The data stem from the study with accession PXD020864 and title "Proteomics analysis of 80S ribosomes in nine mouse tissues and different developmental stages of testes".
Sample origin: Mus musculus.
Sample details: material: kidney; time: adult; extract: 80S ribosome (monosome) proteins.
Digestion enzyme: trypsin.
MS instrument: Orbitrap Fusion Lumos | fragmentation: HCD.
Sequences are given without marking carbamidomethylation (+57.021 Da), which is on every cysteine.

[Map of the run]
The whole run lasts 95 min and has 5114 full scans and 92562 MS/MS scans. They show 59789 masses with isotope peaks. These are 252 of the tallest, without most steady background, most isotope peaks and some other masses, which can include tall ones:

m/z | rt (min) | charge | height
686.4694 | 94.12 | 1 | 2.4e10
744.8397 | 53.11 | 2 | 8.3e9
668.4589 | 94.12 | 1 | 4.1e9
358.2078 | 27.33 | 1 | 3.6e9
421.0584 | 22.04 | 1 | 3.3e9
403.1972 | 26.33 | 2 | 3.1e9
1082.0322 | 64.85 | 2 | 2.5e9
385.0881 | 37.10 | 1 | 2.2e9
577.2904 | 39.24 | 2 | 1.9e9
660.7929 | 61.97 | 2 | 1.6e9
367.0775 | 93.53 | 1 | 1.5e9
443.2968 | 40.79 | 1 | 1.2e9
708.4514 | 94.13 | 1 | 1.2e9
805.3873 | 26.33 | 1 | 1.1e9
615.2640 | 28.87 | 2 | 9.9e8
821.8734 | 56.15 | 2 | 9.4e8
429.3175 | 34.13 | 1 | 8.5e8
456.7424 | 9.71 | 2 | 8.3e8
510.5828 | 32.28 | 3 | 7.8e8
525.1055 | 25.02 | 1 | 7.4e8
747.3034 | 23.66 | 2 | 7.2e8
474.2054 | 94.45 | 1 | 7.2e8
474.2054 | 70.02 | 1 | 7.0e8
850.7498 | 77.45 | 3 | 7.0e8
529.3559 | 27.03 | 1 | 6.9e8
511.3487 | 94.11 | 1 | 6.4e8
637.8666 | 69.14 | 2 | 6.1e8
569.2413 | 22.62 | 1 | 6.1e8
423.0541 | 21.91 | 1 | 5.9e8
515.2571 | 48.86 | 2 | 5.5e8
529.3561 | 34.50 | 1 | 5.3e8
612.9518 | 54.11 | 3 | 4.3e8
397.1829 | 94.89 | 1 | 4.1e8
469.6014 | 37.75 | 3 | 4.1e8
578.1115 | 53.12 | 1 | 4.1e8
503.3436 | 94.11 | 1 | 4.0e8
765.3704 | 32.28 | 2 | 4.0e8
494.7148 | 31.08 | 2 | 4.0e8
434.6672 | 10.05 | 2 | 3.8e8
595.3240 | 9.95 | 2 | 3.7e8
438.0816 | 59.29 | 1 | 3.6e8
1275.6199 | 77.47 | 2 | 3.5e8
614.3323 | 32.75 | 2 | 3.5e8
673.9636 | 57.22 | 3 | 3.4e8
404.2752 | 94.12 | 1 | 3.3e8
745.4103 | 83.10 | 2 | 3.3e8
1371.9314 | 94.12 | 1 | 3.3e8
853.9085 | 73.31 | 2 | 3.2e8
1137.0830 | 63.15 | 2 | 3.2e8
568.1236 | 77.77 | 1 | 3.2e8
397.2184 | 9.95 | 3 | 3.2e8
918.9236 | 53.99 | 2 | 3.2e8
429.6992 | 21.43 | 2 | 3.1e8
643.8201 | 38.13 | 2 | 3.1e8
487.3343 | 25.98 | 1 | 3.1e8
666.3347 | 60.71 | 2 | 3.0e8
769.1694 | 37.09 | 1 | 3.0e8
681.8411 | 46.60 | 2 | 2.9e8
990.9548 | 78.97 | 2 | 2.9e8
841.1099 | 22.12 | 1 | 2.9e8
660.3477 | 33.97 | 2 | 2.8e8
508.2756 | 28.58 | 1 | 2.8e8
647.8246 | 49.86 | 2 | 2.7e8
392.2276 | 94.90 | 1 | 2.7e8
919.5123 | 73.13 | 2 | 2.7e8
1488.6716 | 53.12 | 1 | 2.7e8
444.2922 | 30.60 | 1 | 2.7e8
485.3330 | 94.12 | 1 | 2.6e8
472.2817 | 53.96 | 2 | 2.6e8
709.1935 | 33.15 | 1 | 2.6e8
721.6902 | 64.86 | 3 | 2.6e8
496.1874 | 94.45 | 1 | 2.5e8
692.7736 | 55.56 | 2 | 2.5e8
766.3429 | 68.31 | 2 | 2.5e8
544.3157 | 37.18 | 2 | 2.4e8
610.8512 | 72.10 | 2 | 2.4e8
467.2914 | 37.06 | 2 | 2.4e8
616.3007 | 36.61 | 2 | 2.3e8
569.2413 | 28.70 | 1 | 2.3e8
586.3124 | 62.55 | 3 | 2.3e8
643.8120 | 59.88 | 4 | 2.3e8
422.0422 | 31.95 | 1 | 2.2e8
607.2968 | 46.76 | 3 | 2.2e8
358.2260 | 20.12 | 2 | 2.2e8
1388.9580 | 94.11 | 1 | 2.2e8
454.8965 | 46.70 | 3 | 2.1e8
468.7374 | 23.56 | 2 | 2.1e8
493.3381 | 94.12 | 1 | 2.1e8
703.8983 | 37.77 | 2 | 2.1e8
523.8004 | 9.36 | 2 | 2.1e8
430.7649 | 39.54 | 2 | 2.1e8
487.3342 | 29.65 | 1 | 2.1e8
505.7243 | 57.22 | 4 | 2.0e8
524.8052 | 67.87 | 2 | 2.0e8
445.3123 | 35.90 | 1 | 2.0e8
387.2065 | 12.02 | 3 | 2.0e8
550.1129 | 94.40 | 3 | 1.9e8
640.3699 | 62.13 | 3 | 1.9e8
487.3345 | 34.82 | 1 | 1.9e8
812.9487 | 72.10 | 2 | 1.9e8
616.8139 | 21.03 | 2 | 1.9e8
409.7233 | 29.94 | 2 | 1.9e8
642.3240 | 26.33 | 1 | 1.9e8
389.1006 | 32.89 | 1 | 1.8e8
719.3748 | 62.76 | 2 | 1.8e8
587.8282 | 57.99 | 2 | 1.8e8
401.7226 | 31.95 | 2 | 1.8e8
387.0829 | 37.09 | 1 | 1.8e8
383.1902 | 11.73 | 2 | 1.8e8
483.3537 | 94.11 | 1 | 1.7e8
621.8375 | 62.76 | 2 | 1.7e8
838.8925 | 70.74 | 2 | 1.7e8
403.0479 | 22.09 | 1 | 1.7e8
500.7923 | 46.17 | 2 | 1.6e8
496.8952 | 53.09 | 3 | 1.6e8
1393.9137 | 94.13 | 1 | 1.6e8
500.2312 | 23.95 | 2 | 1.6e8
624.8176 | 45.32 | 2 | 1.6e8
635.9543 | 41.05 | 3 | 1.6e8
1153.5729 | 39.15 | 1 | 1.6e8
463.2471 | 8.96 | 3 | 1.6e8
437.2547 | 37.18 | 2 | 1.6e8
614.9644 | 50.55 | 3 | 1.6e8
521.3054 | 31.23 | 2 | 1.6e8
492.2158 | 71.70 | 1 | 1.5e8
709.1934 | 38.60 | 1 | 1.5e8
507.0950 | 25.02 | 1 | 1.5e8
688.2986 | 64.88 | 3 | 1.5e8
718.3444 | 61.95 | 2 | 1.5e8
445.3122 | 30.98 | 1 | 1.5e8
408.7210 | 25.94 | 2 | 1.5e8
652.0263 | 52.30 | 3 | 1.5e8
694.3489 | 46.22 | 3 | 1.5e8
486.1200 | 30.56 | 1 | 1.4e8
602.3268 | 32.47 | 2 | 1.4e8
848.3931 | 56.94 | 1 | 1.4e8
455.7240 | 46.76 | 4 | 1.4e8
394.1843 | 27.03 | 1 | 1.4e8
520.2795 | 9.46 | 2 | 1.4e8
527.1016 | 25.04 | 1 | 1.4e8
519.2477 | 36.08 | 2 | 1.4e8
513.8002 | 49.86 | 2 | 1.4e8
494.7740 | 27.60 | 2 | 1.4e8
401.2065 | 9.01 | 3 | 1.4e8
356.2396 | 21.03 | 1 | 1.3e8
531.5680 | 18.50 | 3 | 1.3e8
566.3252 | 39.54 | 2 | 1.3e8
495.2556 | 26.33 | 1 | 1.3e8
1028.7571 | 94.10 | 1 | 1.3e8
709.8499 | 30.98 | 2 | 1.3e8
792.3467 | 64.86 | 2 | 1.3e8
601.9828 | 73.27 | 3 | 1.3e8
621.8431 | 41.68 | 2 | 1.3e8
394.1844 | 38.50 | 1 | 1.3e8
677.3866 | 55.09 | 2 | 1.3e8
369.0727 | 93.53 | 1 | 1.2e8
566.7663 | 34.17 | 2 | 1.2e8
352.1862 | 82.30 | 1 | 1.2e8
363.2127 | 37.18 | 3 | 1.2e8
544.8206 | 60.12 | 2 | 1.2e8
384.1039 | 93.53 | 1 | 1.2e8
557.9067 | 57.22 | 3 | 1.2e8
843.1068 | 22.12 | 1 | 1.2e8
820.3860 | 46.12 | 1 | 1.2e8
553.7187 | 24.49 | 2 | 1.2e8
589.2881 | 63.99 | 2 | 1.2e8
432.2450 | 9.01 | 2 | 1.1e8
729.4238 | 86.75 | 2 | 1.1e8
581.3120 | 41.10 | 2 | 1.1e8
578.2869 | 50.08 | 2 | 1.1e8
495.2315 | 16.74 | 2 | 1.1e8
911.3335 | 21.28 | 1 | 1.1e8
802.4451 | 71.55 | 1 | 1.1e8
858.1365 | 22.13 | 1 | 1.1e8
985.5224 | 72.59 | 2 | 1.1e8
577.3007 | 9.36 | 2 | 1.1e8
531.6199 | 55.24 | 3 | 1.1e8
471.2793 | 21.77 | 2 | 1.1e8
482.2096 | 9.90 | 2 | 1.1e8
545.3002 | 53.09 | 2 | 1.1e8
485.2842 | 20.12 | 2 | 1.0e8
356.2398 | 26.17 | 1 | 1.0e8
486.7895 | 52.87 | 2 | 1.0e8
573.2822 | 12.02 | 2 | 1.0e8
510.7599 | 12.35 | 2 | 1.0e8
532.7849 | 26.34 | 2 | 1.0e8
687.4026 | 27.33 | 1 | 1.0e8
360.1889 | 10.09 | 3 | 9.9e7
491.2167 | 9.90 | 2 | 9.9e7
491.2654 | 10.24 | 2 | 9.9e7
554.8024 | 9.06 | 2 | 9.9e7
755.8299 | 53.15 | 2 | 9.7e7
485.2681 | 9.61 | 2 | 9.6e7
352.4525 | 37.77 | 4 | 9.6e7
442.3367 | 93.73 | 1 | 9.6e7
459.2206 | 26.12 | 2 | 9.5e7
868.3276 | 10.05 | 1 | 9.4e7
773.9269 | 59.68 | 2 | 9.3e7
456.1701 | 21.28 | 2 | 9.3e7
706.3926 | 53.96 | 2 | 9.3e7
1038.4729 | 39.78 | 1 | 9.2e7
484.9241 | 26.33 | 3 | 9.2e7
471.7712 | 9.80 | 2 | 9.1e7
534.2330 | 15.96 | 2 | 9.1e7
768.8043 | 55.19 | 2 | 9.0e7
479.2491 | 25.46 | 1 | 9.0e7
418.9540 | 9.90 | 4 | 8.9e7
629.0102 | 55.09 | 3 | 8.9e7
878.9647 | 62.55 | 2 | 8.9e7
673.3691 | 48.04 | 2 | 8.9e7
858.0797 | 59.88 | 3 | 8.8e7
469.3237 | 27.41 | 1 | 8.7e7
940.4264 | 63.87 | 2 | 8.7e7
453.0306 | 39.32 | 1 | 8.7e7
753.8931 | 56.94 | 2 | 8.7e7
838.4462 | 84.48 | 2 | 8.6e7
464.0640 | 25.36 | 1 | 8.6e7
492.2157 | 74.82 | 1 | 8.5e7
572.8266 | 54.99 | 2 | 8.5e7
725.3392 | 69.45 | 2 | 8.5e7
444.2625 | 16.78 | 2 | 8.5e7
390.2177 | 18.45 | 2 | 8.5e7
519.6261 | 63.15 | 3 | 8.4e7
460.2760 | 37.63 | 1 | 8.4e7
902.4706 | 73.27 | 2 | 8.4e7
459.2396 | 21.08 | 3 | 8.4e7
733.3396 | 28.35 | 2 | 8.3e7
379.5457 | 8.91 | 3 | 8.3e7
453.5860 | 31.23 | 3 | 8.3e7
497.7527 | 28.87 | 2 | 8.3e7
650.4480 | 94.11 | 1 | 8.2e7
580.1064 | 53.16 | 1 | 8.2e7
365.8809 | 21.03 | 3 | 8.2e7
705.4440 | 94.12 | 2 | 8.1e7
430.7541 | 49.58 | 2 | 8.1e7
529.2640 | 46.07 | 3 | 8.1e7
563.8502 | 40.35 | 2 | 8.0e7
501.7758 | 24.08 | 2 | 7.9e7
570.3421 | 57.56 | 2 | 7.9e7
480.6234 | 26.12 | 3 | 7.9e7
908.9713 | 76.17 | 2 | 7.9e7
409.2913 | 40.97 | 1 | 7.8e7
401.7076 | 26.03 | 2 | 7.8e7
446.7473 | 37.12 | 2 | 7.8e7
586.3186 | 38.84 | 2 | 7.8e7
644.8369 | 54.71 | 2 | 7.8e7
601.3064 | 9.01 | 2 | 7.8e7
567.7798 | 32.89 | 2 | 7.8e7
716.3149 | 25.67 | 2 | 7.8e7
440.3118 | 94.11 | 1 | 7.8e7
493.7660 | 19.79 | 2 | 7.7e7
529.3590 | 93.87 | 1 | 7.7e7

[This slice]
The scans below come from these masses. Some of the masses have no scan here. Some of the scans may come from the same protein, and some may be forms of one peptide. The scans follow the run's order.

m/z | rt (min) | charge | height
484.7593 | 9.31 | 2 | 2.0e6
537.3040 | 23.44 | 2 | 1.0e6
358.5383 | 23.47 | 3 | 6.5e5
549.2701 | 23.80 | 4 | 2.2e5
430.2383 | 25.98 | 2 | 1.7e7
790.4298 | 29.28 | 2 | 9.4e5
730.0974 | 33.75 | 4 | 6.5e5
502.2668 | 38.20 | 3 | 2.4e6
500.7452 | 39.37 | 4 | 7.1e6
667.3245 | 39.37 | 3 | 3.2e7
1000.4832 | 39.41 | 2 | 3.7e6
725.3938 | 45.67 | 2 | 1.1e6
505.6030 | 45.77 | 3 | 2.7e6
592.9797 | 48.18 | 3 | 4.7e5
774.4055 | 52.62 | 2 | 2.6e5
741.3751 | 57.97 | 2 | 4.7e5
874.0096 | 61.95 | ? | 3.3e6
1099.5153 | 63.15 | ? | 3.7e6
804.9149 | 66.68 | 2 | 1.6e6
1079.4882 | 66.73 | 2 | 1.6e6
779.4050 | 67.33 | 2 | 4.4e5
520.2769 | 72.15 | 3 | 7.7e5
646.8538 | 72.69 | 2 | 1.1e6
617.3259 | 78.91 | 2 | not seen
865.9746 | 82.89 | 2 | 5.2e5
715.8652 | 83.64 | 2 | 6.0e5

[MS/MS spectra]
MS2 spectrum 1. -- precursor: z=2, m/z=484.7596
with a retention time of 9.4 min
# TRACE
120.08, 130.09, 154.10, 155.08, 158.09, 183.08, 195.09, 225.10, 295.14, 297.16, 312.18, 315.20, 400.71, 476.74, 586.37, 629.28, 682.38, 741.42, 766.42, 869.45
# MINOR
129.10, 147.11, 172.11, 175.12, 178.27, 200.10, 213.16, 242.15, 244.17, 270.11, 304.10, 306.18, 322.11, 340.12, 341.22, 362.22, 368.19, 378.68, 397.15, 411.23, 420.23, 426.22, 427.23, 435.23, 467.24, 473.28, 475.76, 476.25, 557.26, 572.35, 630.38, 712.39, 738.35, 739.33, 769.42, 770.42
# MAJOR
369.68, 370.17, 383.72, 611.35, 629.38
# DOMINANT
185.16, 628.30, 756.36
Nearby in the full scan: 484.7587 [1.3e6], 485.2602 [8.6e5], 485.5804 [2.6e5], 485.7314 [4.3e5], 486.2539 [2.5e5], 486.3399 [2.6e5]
Proposed peptide: VIQAMNHR
Certainty: 99%
Source protein: DnaJ heat shock protein family (Hsp40) member C13 (Dnajc13, D4AFX7)
Peak assignments:
175.12  y1
312.18  y2
426.22  y3
557.26  y4
628.30  y5
756.36  y6
378.68  y6^2
869.45  y7
435.23  y7^2
213.16  b2
341.22  b3
158.09  y1-NH3
739.33  y6-NH3
370.17  y6-NH3^2
185.16  a2
475.76  parent-H2O^2
476.25  parent-NH3^2
172.11  int(QA-CO)
200.10  int(QA)
242.15  int(IQ)
Probably mixed in: DSHGVAQVR (2+), giving b3 340.12, b4 397.15, y4 473.28, y5 572.35

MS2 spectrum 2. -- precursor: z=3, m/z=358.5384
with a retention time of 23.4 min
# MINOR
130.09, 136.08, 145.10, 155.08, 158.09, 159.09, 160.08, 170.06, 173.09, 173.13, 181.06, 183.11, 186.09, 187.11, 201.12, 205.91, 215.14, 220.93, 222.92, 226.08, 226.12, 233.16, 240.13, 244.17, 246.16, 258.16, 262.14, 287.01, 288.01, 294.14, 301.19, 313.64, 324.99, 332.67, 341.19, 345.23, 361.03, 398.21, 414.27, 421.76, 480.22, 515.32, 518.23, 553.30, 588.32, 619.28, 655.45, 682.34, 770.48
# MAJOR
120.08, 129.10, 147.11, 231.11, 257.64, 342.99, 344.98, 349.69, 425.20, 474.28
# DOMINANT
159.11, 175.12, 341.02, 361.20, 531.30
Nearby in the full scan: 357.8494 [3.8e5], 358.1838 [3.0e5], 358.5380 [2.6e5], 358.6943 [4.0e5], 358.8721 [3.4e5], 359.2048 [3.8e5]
Proposed peptide: MTADKLIGPK
Certainty: 90%
Source protein: DnaJ heat shock protein family (Hsp40) member C13 (Dnajc13, D4AFX7)
Peak assignments:
147.11  y1
244.17  y2
301.19  y3
414.27  y4
655.45  y6
770.48  y7
129.10  y1-H2O
130.09  y1-NH3

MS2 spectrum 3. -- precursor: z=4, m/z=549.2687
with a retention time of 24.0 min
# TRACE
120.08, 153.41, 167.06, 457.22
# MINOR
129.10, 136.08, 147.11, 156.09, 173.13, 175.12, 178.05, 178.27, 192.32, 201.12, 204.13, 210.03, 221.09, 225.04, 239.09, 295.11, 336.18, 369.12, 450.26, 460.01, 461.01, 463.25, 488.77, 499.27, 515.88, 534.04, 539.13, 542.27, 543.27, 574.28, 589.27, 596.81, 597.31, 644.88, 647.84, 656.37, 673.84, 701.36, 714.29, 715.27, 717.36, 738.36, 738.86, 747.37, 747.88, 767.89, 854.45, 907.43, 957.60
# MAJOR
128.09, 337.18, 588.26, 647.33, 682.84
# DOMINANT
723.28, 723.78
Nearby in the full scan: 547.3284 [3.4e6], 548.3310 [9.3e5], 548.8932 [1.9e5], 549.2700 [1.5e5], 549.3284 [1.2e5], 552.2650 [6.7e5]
Proposed peptide: NKTEDLEATSEHFKTTSQK
Certainty: 90%
Source protein: Vesicle-associated membrane protein 8 (Vamp8, O70404)
Peak assignments:
147.11  y1
463.25  y4
488.77  y8^2
596.81  y10^2
647.33  y11^2
682.84  y12^2
747.37  y13^2
588.26  b5
701.36  b6
129.10  y1-H2O
673.84  y12-H2O^2
738.36  y13-H2O^2
738.86  y13-NH3^2
542.27  int(EHFK)
120.08  imm. F
597.31  y10^2 isotope

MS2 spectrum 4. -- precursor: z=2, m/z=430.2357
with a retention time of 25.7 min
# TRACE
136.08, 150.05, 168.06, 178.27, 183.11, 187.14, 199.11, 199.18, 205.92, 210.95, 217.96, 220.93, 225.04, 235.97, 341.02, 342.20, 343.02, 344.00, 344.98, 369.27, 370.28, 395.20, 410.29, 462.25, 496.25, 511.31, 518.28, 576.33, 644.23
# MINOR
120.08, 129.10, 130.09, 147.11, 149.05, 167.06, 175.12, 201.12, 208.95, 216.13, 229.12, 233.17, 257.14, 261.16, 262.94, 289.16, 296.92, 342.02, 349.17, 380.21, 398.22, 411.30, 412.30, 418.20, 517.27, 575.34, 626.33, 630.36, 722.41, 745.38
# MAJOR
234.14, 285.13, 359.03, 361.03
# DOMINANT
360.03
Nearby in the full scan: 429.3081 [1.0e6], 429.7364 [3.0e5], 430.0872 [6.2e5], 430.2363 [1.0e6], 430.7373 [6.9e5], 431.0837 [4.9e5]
Proposed peptide: HFLLDSK
Certainty: 99%
Source protein: Aminopeptidase N (Anpep, P97449)
Peak assignments:
147.11  y1
234.14  y2
349.17  y3
462.25  y4
575.34  y5
722.41  y6
285.13  b2
398.22  b3
511.31  b4
626.33  b5
129.10  y1-H2O
130.09  y1-NH3
216.13  y2-H2O
380.21  b3-H2O
257.14  a2
342.20  int(LLD)
120.08  imm. F

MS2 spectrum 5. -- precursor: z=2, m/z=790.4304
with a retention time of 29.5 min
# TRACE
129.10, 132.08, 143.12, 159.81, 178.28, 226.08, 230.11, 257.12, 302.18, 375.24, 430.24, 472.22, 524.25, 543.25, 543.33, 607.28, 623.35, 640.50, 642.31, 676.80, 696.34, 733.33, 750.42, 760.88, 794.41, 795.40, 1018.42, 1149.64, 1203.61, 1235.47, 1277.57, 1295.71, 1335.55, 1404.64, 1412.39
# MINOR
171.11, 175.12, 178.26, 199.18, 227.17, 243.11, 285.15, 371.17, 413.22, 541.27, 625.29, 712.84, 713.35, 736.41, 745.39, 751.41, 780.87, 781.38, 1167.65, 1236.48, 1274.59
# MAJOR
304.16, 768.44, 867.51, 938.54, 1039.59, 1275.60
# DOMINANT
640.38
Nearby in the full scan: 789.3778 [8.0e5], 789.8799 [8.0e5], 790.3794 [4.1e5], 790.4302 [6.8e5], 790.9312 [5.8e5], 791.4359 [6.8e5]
Proposed peptide: AVNQQTAVQPPATVR
Certainty: 99%
Source protein: Aminopeptidase N (Anpep, P97449)
Peak assignments:
175.12  y1
375.24  y3
543.33  y5
640.38  y6
768.44  y7
867.51  y8
938.54  y9
1039.59  y10
1167.65  y11
1295.71  y12
171.11  b2
285.15  b3
413.22  b4
541.27  b5
642.31  b6
713.35  b7
623.35  y6-NH3
750.42  y7-H2O
751.41  y7-NH3
1149.64  y11-H2O
524.25  b5-NH3
625.29  b6-NH3
696.34  b7-NH3
794.41  b8-H2O
795.40  b8-NH3
143.12  a2
230.11  int(QT)
243.11  int(NQ)
257.12  int(QQ)
371.17  int(NQQ)
472.22  int(NQQT)

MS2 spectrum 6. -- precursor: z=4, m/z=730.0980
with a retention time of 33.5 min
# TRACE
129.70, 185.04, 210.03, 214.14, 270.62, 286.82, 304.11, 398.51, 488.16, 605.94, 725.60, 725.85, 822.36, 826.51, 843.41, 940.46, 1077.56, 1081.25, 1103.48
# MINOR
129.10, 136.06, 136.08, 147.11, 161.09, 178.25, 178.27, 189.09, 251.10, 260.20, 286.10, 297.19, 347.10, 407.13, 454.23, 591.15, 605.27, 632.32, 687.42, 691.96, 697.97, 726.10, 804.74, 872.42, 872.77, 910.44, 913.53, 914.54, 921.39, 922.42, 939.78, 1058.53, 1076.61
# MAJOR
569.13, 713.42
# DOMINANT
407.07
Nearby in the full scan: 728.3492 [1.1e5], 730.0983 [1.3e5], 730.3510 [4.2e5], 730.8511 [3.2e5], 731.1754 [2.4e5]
Proposed peptide: TSDSDPAKHGEQHEGQHYSIPLQDLK
Certainty: 90%
Source protein: Small ribosomal subunit protein mS29 (Dap3, Q9ER88)
Peak assignments:
147.11  y1
260.20  y2
713.42  y6
826.51  y7
913.53  y8
1076.61  y9
1058.53  y18^2
804.74  y21^3
910.44  y24^3
189.09  b2
304.11  b3
921.39  b17^2
697.97  b19^3
129.10  y1-H2O
286.10  b3-H2O
488.16  b5-H2O
161.09  a2
725.60  parent-H2O^4
725.85  parent-NH3^4
297.19  int(PAK)
454.23  int(PLQD)
136.08  imm. Y
726.10  parent-NH3^4 isotope

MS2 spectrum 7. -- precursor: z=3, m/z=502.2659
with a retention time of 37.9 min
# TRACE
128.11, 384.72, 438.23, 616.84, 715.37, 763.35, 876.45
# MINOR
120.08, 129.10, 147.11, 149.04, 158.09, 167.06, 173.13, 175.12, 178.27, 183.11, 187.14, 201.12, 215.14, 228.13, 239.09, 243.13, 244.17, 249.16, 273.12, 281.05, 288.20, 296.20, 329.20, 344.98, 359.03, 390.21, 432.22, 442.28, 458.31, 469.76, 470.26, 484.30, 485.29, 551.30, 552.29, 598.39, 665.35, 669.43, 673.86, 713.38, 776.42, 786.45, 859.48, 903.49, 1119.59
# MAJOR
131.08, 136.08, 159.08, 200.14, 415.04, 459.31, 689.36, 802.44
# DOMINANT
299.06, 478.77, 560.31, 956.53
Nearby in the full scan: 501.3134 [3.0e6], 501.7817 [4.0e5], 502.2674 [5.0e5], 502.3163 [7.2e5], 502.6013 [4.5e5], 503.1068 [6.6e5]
Proposed peptide: SANIYPNFRPTPK
Certainty: 99%
Source protein: NADH dehydrogenase [ubiquinone] 1 beta subcomplex subunit 4 (Ndufb4, Q9CQC7)
Peak assignments:
147.11  y1
244.17  y2
859.48  y7
956.53  y8
478.77  y8^2
1119.59  y9
560.31  y9^2
616.84  y10^2
673.86  y11^2
159.08  b2
273.12  b3
129.10  y1-H2O
469.76  y8-H2O^2
470.26  y8-NH3^2
551.30  y9-H2O^2
665.35  y11-NH3^2
131.08  a2
200.14  int(NI-CO)
228.13  int(NI)
120.08  imm. F
136.08  imm. Y
Probably mixed in: VTIEGLSQR (2+), giving y1 175.12, b2 201.12, y3 390.21, y6 689.36, y7 802.44, y8 903.49

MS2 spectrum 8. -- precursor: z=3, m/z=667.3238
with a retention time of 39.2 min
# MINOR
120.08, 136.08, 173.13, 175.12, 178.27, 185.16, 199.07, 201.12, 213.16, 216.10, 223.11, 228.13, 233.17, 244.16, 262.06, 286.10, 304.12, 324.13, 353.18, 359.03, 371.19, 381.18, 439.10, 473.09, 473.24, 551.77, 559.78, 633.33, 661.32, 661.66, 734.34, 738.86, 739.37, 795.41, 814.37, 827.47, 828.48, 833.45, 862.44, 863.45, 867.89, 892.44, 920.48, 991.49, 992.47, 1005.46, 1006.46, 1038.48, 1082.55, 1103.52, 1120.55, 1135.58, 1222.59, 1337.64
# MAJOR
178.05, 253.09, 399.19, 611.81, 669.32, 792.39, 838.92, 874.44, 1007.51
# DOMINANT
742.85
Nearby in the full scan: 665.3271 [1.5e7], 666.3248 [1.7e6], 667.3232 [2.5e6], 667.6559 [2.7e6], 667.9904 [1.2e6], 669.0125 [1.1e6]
Proposed peptide: ESSLVFDSQSSSISNKER
Certainty: 99%
Source protein: Aminopeptidase N (Anpep, P97449)
Peak assignments:
175.12  y1
633.33  y5
833.45  y7
920.48  y8
1007.51  y9
1135.58  y10
1222.59  y11
611.81  y11^2
1337.64  y12
669.32  y12^2
742.85  y13^2
792.39  y14^2
892.44  y16^2
304.12  b3
559.78  y10-NH3^2
734.34  y13-NH3^2
199.07  b2-H2O
286.10  b3-H2O
399.19  b4-H2O
661.32  parent-H2O^3
661.66  parent-NH3^3
173.13  int(SL-CO)
185.16  int(LV-CO)
201.12  int(SL)
213.16  int(LV)
216.10  int(SQ)
120.08  imm. F

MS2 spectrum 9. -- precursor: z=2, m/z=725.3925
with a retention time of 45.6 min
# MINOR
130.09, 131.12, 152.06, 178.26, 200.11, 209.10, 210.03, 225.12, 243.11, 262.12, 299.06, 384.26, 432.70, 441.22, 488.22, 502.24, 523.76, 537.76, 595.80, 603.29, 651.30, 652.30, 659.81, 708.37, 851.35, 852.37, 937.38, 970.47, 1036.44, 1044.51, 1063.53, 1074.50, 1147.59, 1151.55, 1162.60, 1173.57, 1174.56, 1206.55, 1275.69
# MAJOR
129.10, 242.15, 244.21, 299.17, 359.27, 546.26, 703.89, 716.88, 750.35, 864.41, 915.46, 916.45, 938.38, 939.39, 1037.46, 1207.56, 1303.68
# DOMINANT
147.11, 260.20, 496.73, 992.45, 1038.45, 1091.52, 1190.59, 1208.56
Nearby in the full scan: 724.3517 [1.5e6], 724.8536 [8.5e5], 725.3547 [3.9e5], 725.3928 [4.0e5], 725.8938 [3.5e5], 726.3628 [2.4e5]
Proposed peptide: [Carbamyl]-RTNSTFNQVVLK
Certainty: 55%
Not ruled out: none of these [45%]
Source protein: Large ribosomal subunit protein eL18 (Rpl18, P35980), if the peptide is right
Peak assignments:
147.11  y1
260.20  y2
359.27  y3
200.11  b1
502.24  b4
603.29  b5
750.35  b6
864.41  b7
432.70  b7^2
992.45  b8
496.73  b8^2
1091.52  b9
546.26  b9^2
1190.59  b10
595.80  b10^2
1303.68  b11
129.10  y1-H2O
130.09  y1-NH3
488.22  b8-NH3^2
1074.50  b9-NH3
537.76  b9-NH3^2
1173.57  b10-NH3
1063.53  a9
1275.69  a11
716.88  parent-NH3^2
243.11  int(NQ)
262.12  int(FN)

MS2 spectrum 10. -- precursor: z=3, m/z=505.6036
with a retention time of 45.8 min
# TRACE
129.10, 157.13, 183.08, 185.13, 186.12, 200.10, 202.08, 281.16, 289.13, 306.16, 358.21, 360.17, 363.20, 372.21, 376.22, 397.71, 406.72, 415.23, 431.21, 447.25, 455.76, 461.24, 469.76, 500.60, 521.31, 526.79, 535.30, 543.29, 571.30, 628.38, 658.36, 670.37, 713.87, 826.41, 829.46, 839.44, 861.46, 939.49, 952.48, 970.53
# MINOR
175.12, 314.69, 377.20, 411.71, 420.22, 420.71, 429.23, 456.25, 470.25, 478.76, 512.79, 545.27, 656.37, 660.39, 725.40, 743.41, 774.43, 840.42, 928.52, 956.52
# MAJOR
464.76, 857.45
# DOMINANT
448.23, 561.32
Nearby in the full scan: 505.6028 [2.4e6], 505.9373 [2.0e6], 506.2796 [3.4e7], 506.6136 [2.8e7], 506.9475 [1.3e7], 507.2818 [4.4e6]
Proposed peptide: AQIIHDSFNLASAK
Certainty: 90%
Source protein: Aminopeptidase N (Anpep, P97449)
Peak assignments:
376.22  y4
952.48  y9
545.27  y10^2
658.36  y12^2
200.10  b2
129.10  y1-H2O
358.21  y4-H2O
713.87  y13-NH3^2
183.08  b2-NH3
Probably mixed in: KREELSNVLAAMR (3+), giving y1 175.12, y3 377.20, y4 448.23, b4 543.29, y5 561.32, b5 656.37, y6 660.39, b6 743.41, y7 774.43, b7 857.45, y8 861.46, b8 956.52

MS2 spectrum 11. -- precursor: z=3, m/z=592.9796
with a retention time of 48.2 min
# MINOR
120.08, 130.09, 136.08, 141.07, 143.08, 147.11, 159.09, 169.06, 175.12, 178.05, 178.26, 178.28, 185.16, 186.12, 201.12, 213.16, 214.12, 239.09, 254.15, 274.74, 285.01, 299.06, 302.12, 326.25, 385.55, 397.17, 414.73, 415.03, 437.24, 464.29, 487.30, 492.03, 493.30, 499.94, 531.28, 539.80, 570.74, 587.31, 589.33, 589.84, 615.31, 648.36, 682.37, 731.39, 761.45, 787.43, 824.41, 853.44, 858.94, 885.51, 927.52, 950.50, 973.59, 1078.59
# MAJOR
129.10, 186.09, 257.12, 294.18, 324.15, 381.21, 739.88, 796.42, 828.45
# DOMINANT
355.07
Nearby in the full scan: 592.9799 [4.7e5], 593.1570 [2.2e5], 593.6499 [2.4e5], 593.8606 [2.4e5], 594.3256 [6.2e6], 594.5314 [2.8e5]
Proposed peptide: ANIDWVKENKDAVFK
Certainty: 99%
Source protein: Aminopeptidase N (Anpep, P97449)
Peak assignments:
147.11  y1
294.18  y2
464.29  y4
950.50  y8
1078.59  y9
539.80  y9^2
589.33  y10^2
682.37  y11^2
739.88  y12^2
796.42  y13^2
853.44  y14^2
186.09  b2
129.10  y1-H2O
130.09  y1-NH3
531.28  y9-NH3^2
787.43  y13-H2O^2
169.06  b2-NH3
397.17  b4-NH3
587.31  parent-NH3^3
120.08  imm. F
159.09  imm. W

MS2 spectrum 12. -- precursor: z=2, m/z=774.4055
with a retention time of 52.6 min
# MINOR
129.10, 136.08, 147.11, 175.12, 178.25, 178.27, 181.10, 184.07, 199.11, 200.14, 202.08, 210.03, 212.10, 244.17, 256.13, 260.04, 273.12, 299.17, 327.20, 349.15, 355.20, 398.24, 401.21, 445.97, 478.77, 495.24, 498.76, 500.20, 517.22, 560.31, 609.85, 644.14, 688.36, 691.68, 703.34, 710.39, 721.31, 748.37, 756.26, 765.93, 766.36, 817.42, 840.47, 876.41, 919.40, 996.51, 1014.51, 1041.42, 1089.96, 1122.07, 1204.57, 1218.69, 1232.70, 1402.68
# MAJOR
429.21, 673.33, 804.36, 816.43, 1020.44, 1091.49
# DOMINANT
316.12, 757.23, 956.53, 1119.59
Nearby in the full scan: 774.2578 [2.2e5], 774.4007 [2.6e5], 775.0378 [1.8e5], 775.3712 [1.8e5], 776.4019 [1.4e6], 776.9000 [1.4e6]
Against scan 7, this peptide measures about 43.02 Da heavier. The peaks in common include scan 7's y1, y2, y8, y8^2, y9 and y9^2.
Proposed peptide: [Carbamyl]-SANIYPNFRPTPK
Certainty: 85%
Not ruled out: none of these [15%]
Source protein: NADH dehydrogenase [ubiquinone] 1 beta subcomplex subunit 4 (Ndufb4, Q9CQC7)
Peak assignments:
147.11  y1
244.17  y2
956.53  y8
478.77  y8^2
1119.59  y9
560.31  y9^2
202.08  b2
316.12  b3
429.21  b4
129.10  y1-H2O
184.07  b2-H2O
401.21  a4
299.17  int(ANI)
136.08  imm. Y

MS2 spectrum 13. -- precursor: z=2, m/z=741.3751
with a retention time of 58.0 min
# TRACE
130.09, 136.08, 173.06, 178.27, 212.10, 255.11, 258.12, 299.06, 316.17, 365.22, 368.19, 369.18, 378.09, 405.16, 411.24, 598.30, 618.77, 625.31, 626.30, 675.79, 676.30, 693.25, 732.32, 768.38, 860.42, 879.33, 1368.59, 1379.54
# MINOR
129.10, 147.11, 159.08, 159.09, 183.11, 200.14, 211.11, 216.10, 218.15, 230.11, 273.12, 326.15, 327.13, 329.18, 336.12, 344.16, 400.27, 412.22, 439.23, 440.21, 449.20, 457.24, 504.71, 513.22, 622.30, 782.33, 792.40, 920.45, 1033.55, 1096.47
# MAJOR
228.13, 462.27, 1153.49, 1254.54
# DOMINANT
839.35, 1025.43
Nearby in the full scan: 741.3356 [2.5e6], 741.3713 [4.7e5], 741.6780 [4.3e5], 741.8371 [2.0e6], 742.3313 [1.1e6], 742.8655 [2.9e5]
Proposed peptide: none found

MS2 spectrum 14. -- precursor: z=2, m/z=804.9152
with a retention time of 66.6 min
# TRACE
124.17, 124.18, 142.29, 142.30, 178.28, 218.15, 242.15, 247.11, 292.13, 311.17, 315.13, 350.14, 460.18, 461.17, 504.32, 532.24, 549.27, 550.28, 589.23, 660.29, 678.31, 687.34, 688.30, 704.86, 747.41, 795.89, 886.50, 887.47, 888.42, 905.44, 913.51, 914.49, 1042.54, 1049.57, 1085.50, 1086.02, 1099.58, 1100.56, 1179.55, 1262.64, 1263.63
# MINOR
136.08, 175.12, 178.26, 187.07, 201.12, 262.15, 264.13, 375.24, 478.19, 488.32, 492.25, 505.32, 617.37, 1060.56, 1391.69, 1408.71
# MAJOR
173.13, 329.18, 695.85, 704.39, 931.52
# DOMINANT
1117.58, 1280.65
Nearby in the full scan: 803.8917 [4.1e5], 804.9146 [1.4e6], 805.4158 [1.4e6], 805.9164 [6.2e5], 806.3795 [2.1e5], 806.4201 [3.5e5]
Proposed peptide: SLQYGEQVSEILSR
Certainty: 99%
Source protein: DnaJ heat shock protein family (Hsp40) member C13 (Dnajc13, D4AFX7)
Peak assignments:
175.12  y1
262.15  y2
375.24  y3
488.32  y4
617.37  y5
704.39  y6
931.52  y8
1060.56  y9
1117.58  y10
1280.65  y11
1408.71  y12
704.86  y12^2
201.12  b2
329.18  b3
492.25  b4
549.27  b5
678.31  b6
905.44  b8
913.51  y8-H2O
914.49  y8-NH3
1099.58  y10-H2O
1100.56  y10-NH3
1262.64  y11-H2O
1263.63  y11-NH3
1391.69  y12-NH3
695.85  y12-H2O^2
311.17  b3-H2O
532.24  b5-NH3
660.29  b6-H2O
888.42  b8-NH3
173.13  a2
187.07  int(GE)
242.15  int(LQ)
264.13  int(QY-CO)
292.13  int(QY)
315.13  int(GEQ)
350.14  int(YGE)
478.19  int(QYGE)
136.08  imm. Y

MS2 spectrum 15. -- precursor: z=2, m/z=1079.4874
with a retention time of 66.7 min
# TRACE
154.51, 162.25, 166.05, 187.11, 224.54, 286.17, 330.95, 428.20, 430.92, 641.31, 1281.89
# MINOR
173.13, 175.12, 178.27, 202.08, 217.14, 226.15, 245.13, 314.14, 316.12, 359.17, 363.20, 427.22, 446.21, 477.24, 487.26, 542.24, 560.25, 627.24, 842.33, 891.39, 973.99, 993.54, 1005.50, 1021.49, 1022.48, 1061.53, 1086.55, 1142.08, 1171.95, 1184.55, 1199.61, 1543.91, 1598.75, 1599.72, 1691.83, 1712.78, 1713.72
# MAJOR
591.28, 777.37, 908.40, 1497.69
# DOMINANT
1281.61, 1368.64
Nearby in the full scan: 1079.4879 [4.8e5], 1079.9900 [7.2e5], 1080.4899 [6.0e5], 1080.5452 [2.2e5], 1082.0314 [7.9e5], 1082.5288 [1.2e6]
Proposed peptide: MLNSNTESPYLMWNNSTR
Certainty: 99%
Source protein: DnaJ heat shock protein family (Hsp40) member C13 (Dnajc13, D4AFX7)
Peak assignments:
175.12  y1
363.20  y3
477.24  y4
591.28  y5
777.37  y6
908.40  y7
1021.49  y8
1184.55  y9
1281.61  y10
641.31  y10^2
1368.64  y11
1497.69  y12
1598.75  y13
1712.78  y14
245.13  b2
359.17  b3
446.21  b4
560.25  b5
891.39  y7-NH3
428.20  b4-H2O
542.24  b5-H2O
217.14  a2
202.08  int(NS)
314.14  int(ESP)
316.12  int(NSN)

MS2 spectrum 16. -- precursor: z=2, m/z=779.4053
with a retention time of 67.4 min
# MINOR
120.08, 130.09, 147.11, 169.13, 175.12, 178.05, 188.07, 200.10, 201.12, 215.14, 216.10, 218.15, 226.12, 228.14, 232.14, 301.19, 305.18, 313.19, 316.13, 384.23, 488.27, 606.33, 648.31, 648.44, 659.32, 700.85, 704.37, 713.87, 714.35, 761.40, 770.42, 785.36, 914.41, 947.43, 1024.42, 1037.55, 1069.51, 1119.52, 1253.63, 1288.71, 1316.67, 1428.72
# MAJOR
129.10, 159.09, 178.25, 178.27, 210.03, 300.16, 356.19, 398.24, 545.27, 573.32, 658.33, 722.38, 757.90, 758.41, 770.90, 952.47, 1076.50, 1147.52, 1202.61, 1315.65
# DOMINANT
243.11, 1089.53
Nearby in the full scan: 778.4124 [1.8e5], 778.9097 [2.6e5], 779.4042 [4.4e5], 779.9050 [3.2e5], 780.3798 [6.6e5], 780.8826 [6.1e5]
Relative to scan 10, the neutral mass is about 43.01 Da heavier. Shared peaks include that scan's y9 and y10^2. Moved by the same mass: that scan's b2 to 243.11.
Proposed peptide: [Carbamyl]-AQIIHDSFNLASAK
Certainty: 90%
Source protein: Aminopeptidase N (Anpep, P97449)
Peak assignments:
147.11  y1
218.15  y2
305.18  y3
952.47  y9
1089.53  y10
545.27  y10^2
1202.61  y11
722.38  y13^2
243.11  b2
356.19  b3
606.33  b5
1069.51  b9
1253.63  b11
129.10  y1-H2O
130.09  y1-NH3
201.12  y2-NH3
713.87  y13-NH3^2
770.90  parent-NH3^2
120.08  imm. F

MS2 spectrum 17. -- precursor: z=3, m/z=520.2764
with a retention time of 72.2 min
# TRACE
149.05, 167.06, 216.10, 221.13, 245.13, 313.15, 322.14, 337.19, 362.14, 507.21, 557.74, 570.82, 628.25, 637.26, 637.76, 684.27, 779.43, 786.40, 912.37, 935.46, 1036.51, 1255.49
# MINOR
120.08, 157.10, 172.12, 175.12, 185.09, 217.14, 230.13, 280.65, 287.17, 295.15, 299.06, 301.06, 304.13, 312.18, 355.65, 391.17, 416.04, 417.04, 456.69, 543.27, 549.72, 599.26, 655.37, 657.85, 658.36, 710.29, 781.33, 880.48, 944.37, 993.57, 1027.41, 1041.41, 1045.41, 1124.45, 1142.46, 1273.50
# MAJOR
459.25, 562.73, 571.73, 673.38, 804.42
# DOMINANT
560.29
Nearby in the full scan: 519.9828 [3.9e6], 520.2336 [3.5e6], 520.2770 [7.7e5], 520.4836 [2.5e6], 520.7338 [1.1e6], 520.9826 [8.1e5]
Proposed peptide: MLSSFLTEDLFKK
Certainty: 90%
Source protein: Aminopeptidase N (Anpep, P97449)
Peak assignments:
779.43  y6
880.48  y7
993.57  y8
570.82  y9^2
657.85  y11^2
245.13  b2
217.14  a2
120.08  imm. F
658.36  y11^2 isotope

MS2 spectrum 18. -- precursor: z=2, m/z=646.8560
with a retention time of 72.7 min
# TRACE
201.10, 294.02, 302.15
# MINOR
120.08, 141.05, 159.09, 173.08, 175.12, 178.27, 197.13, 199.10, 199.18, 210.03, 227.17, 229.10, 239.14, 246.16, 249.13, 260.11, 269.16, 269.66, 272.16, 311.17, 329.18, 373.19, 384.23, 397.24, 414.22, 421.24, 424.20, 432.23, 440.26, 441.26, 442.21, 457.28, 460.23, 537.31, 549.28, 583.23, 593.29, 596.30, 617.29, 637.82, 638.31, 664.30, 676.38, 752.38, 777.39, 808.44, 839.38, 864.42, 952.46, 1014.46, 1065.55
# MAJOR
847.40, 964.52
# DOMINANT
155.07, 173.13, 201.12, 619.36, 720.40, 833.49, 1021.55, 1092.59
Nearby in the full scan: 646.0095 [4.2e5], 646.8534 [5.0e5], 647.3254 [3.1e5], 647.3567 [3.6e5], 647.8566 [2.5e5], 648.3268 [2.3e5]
Proposed peptide: SLAGMLTPYIAR
Certainty: 99%
Source protein: DnaJ heat shock protein family (Hsp40) member C13 (Dnajc13, D4AFX7)
Peak assignments:
175.12  y1
246.16  y2
619.36  y5
720.40  y6
833.49  y7
964.52  y8
1021.55  y9
1092.59  y10
201.12  b2
272.16  b3
329.18  b4
460.23  b5
311.17  b4-H2O
442.21  b5-H2O
173.13  a2
432.23  a5
260.11  int(AGM)
302.15  int(GML)
373.19  int(LAGM)

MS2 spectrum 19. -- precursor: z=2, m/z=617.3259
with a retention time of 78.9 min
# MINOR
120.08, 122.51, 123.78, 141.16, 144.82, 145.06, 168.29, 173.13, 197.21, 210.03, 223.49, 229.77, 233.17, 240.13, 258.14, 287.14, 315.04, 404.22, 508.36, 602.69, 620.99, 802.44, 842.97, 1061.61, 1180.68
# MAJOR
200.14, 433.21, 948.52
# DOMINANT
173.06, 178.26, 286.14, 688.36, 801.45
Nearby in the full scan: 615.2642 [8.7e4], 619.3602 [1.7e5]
Proposed peptide: [Carbamyl]-ELFLGNIEQK
Certainty: 90%
Source protein: Complex I assembly factor ACAD9, mitochondrial (Acad9, Q8JZN5)
Peak assignments:
404.22  y3
688.36  y6
801.45  y7
948.52  y8
1061.61  y9
173.06  b1
286.14  b2
433.21  b3
145.06  a1
258.14  a2
120.08  imm. F

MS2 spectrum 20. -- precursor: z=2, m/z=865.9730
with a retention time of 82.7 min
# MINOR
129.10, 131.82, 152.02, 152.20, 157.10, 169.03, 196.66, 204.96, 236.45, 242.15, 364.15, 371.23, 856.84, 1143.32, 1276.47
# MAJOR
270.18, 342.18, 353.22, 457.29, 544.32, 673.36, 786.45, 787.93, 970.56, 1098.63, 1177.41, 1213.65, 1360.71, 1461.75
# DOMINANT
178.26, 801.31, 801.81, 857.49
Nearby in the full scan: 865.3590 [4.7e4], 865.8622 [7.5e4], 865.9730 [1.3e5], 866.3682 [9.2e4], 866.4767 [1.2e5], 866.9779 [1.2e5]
Proposed peptide: [Carbamyl]-ILTFDQLALESPKGR
Certainty: 85%
Not ruled out: none of these [15%]
Source protein: Large ribosomal subunit protein eL18 (Rpl18, P35980)
Peak assignments:
457.29  y4
544.32  y5
673.36  y6
786.45  y7
857.49  y8
970.56  y9
1098.63  y10
1213.65  y11
1360.71  y12
1461.75  y13
787.93  y14^2
157.10  b1
270.18  b2
371.23  b3
353.22  b3-H2O
129.10  a1
242.15  int(QL)

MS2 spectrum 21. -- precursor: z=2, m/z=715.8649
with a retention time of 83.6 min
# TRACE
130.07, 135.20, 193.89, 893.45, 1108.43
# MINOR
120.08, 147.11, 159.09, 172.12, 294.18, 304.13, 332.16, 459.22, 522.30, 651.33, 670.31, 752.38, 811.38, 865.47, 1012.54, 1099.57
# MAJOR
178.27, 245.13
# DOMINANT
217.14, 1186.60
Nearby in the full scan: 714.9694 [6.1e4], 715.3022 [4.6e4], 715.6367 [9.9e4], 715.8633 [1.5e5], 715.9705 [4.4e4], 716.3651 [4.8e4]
Against scan 17, this peptide measures about 128.09 Da lighter. Recurring here: that scan's b2. Shifted by that mass: scan 17's y6 to 651.33 (y5 here), y7 to 752.38 (y6 here), y8 to 865.47 (y7 here).
Proposed peptide: MLSSFLTEDLFK
Certainty: 99%
Source protein: Aminopeptidase N (Anpep, P97449)
Peak assignments:
147.11  y1
294.18  y2
522.30  y4
651.33  y5
752.38  y6
865.47  y7
1012.54  y8
1099.57  y9
1186.60  y10
245.13  b2
332.16  b3
217.14  a2
120.08  imm. F

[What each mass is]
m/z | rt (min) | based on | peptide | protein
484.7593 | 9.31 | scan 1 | VIQAMNHR | Dnajc13
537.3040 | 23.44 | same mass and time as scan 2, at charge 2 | MTADKLIGPK | Dnajc13
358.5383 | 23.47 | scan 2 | MTADKLIGPK | Dnajc13
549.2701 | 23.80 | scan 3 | NKTEDLEATSEHFKTTSQK | Vamp8
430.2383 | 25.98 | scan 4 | HFLLDSK | Anpep
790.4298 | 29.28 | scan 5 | AVNQQTAVQPPATVR | Anpep
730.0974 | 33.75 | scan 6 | TSDSDPAKHGEQHEGQHYSIPLQDLK | Dap3
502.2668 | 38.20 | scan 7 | SANIYPNFRPTPK | Ndufb4
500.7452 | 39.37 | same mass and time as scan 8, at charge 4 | ESSLVFDSQSSSISNKER | Anpep
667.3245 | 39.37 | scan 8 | ESSLVFDSQSSSISNKER | Anpep
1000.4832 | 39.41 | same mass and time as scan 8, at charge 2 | ESSLVFDSQSSSISNKER | Anpep
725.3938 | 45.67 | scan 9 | [Carbamyl]-RTNSTFNQVVLK (uncertain) | Rpl18, if the peptide is right
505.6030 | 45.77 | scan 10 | AQIIHDSFNLASAK | Anpep
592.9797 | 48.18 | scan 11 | ANIDWVKENKDAVFK | Anpep
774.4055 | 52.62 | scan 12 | [Carbamyl]-SANIYPNFRPTPK | Ndufb4
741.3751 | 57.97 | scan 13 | unknown | -
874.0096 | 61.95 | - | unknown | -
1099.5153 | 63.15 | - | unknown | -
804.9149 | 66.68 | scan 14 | SLQYGEQVSEILSR | Dnajc13
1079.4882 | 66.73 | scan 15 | MLNSNTESPYLMWNNSTR | Dnajc13
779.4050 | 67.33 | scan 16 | [Carbamyl]-AQIIHDSFNLASAK | Anpep
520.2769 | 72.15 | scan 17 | MLSSFLTEDLFKK | Anpep
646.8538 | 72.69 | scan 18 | SLAGMLTPYIAR | Dnajc13
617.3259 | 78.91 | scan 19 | [Carbamyl]-ELFLGNIEQK | Acad9
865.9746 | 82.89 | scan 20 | [Carbamyl]-ILTFDQLALESPKGR | Rpl18
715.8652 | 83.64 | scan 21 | MLSSFLTEDLFK | Anpep

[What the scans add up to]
- Scans 1, 2, 14, 15 and 18: 5 peptides of DnaJ heat shock protein family (Hsp40) member C13 (Dnajc13, D4AFX7). These scans cover residues 1613-1624, 1637-1654, 1887-1896, 2059-2066 and 2174-2187 of its 2248 residues.
- Scans 4, 5, 8, 10, 11, 16, 17 and 21: 7 peptides of Aminopeptidase N (Anpep, P97449). These scans cover residues 363-380, 485-497, 523-537, 565-571, 658-671 and 945-959 of its 966 residues.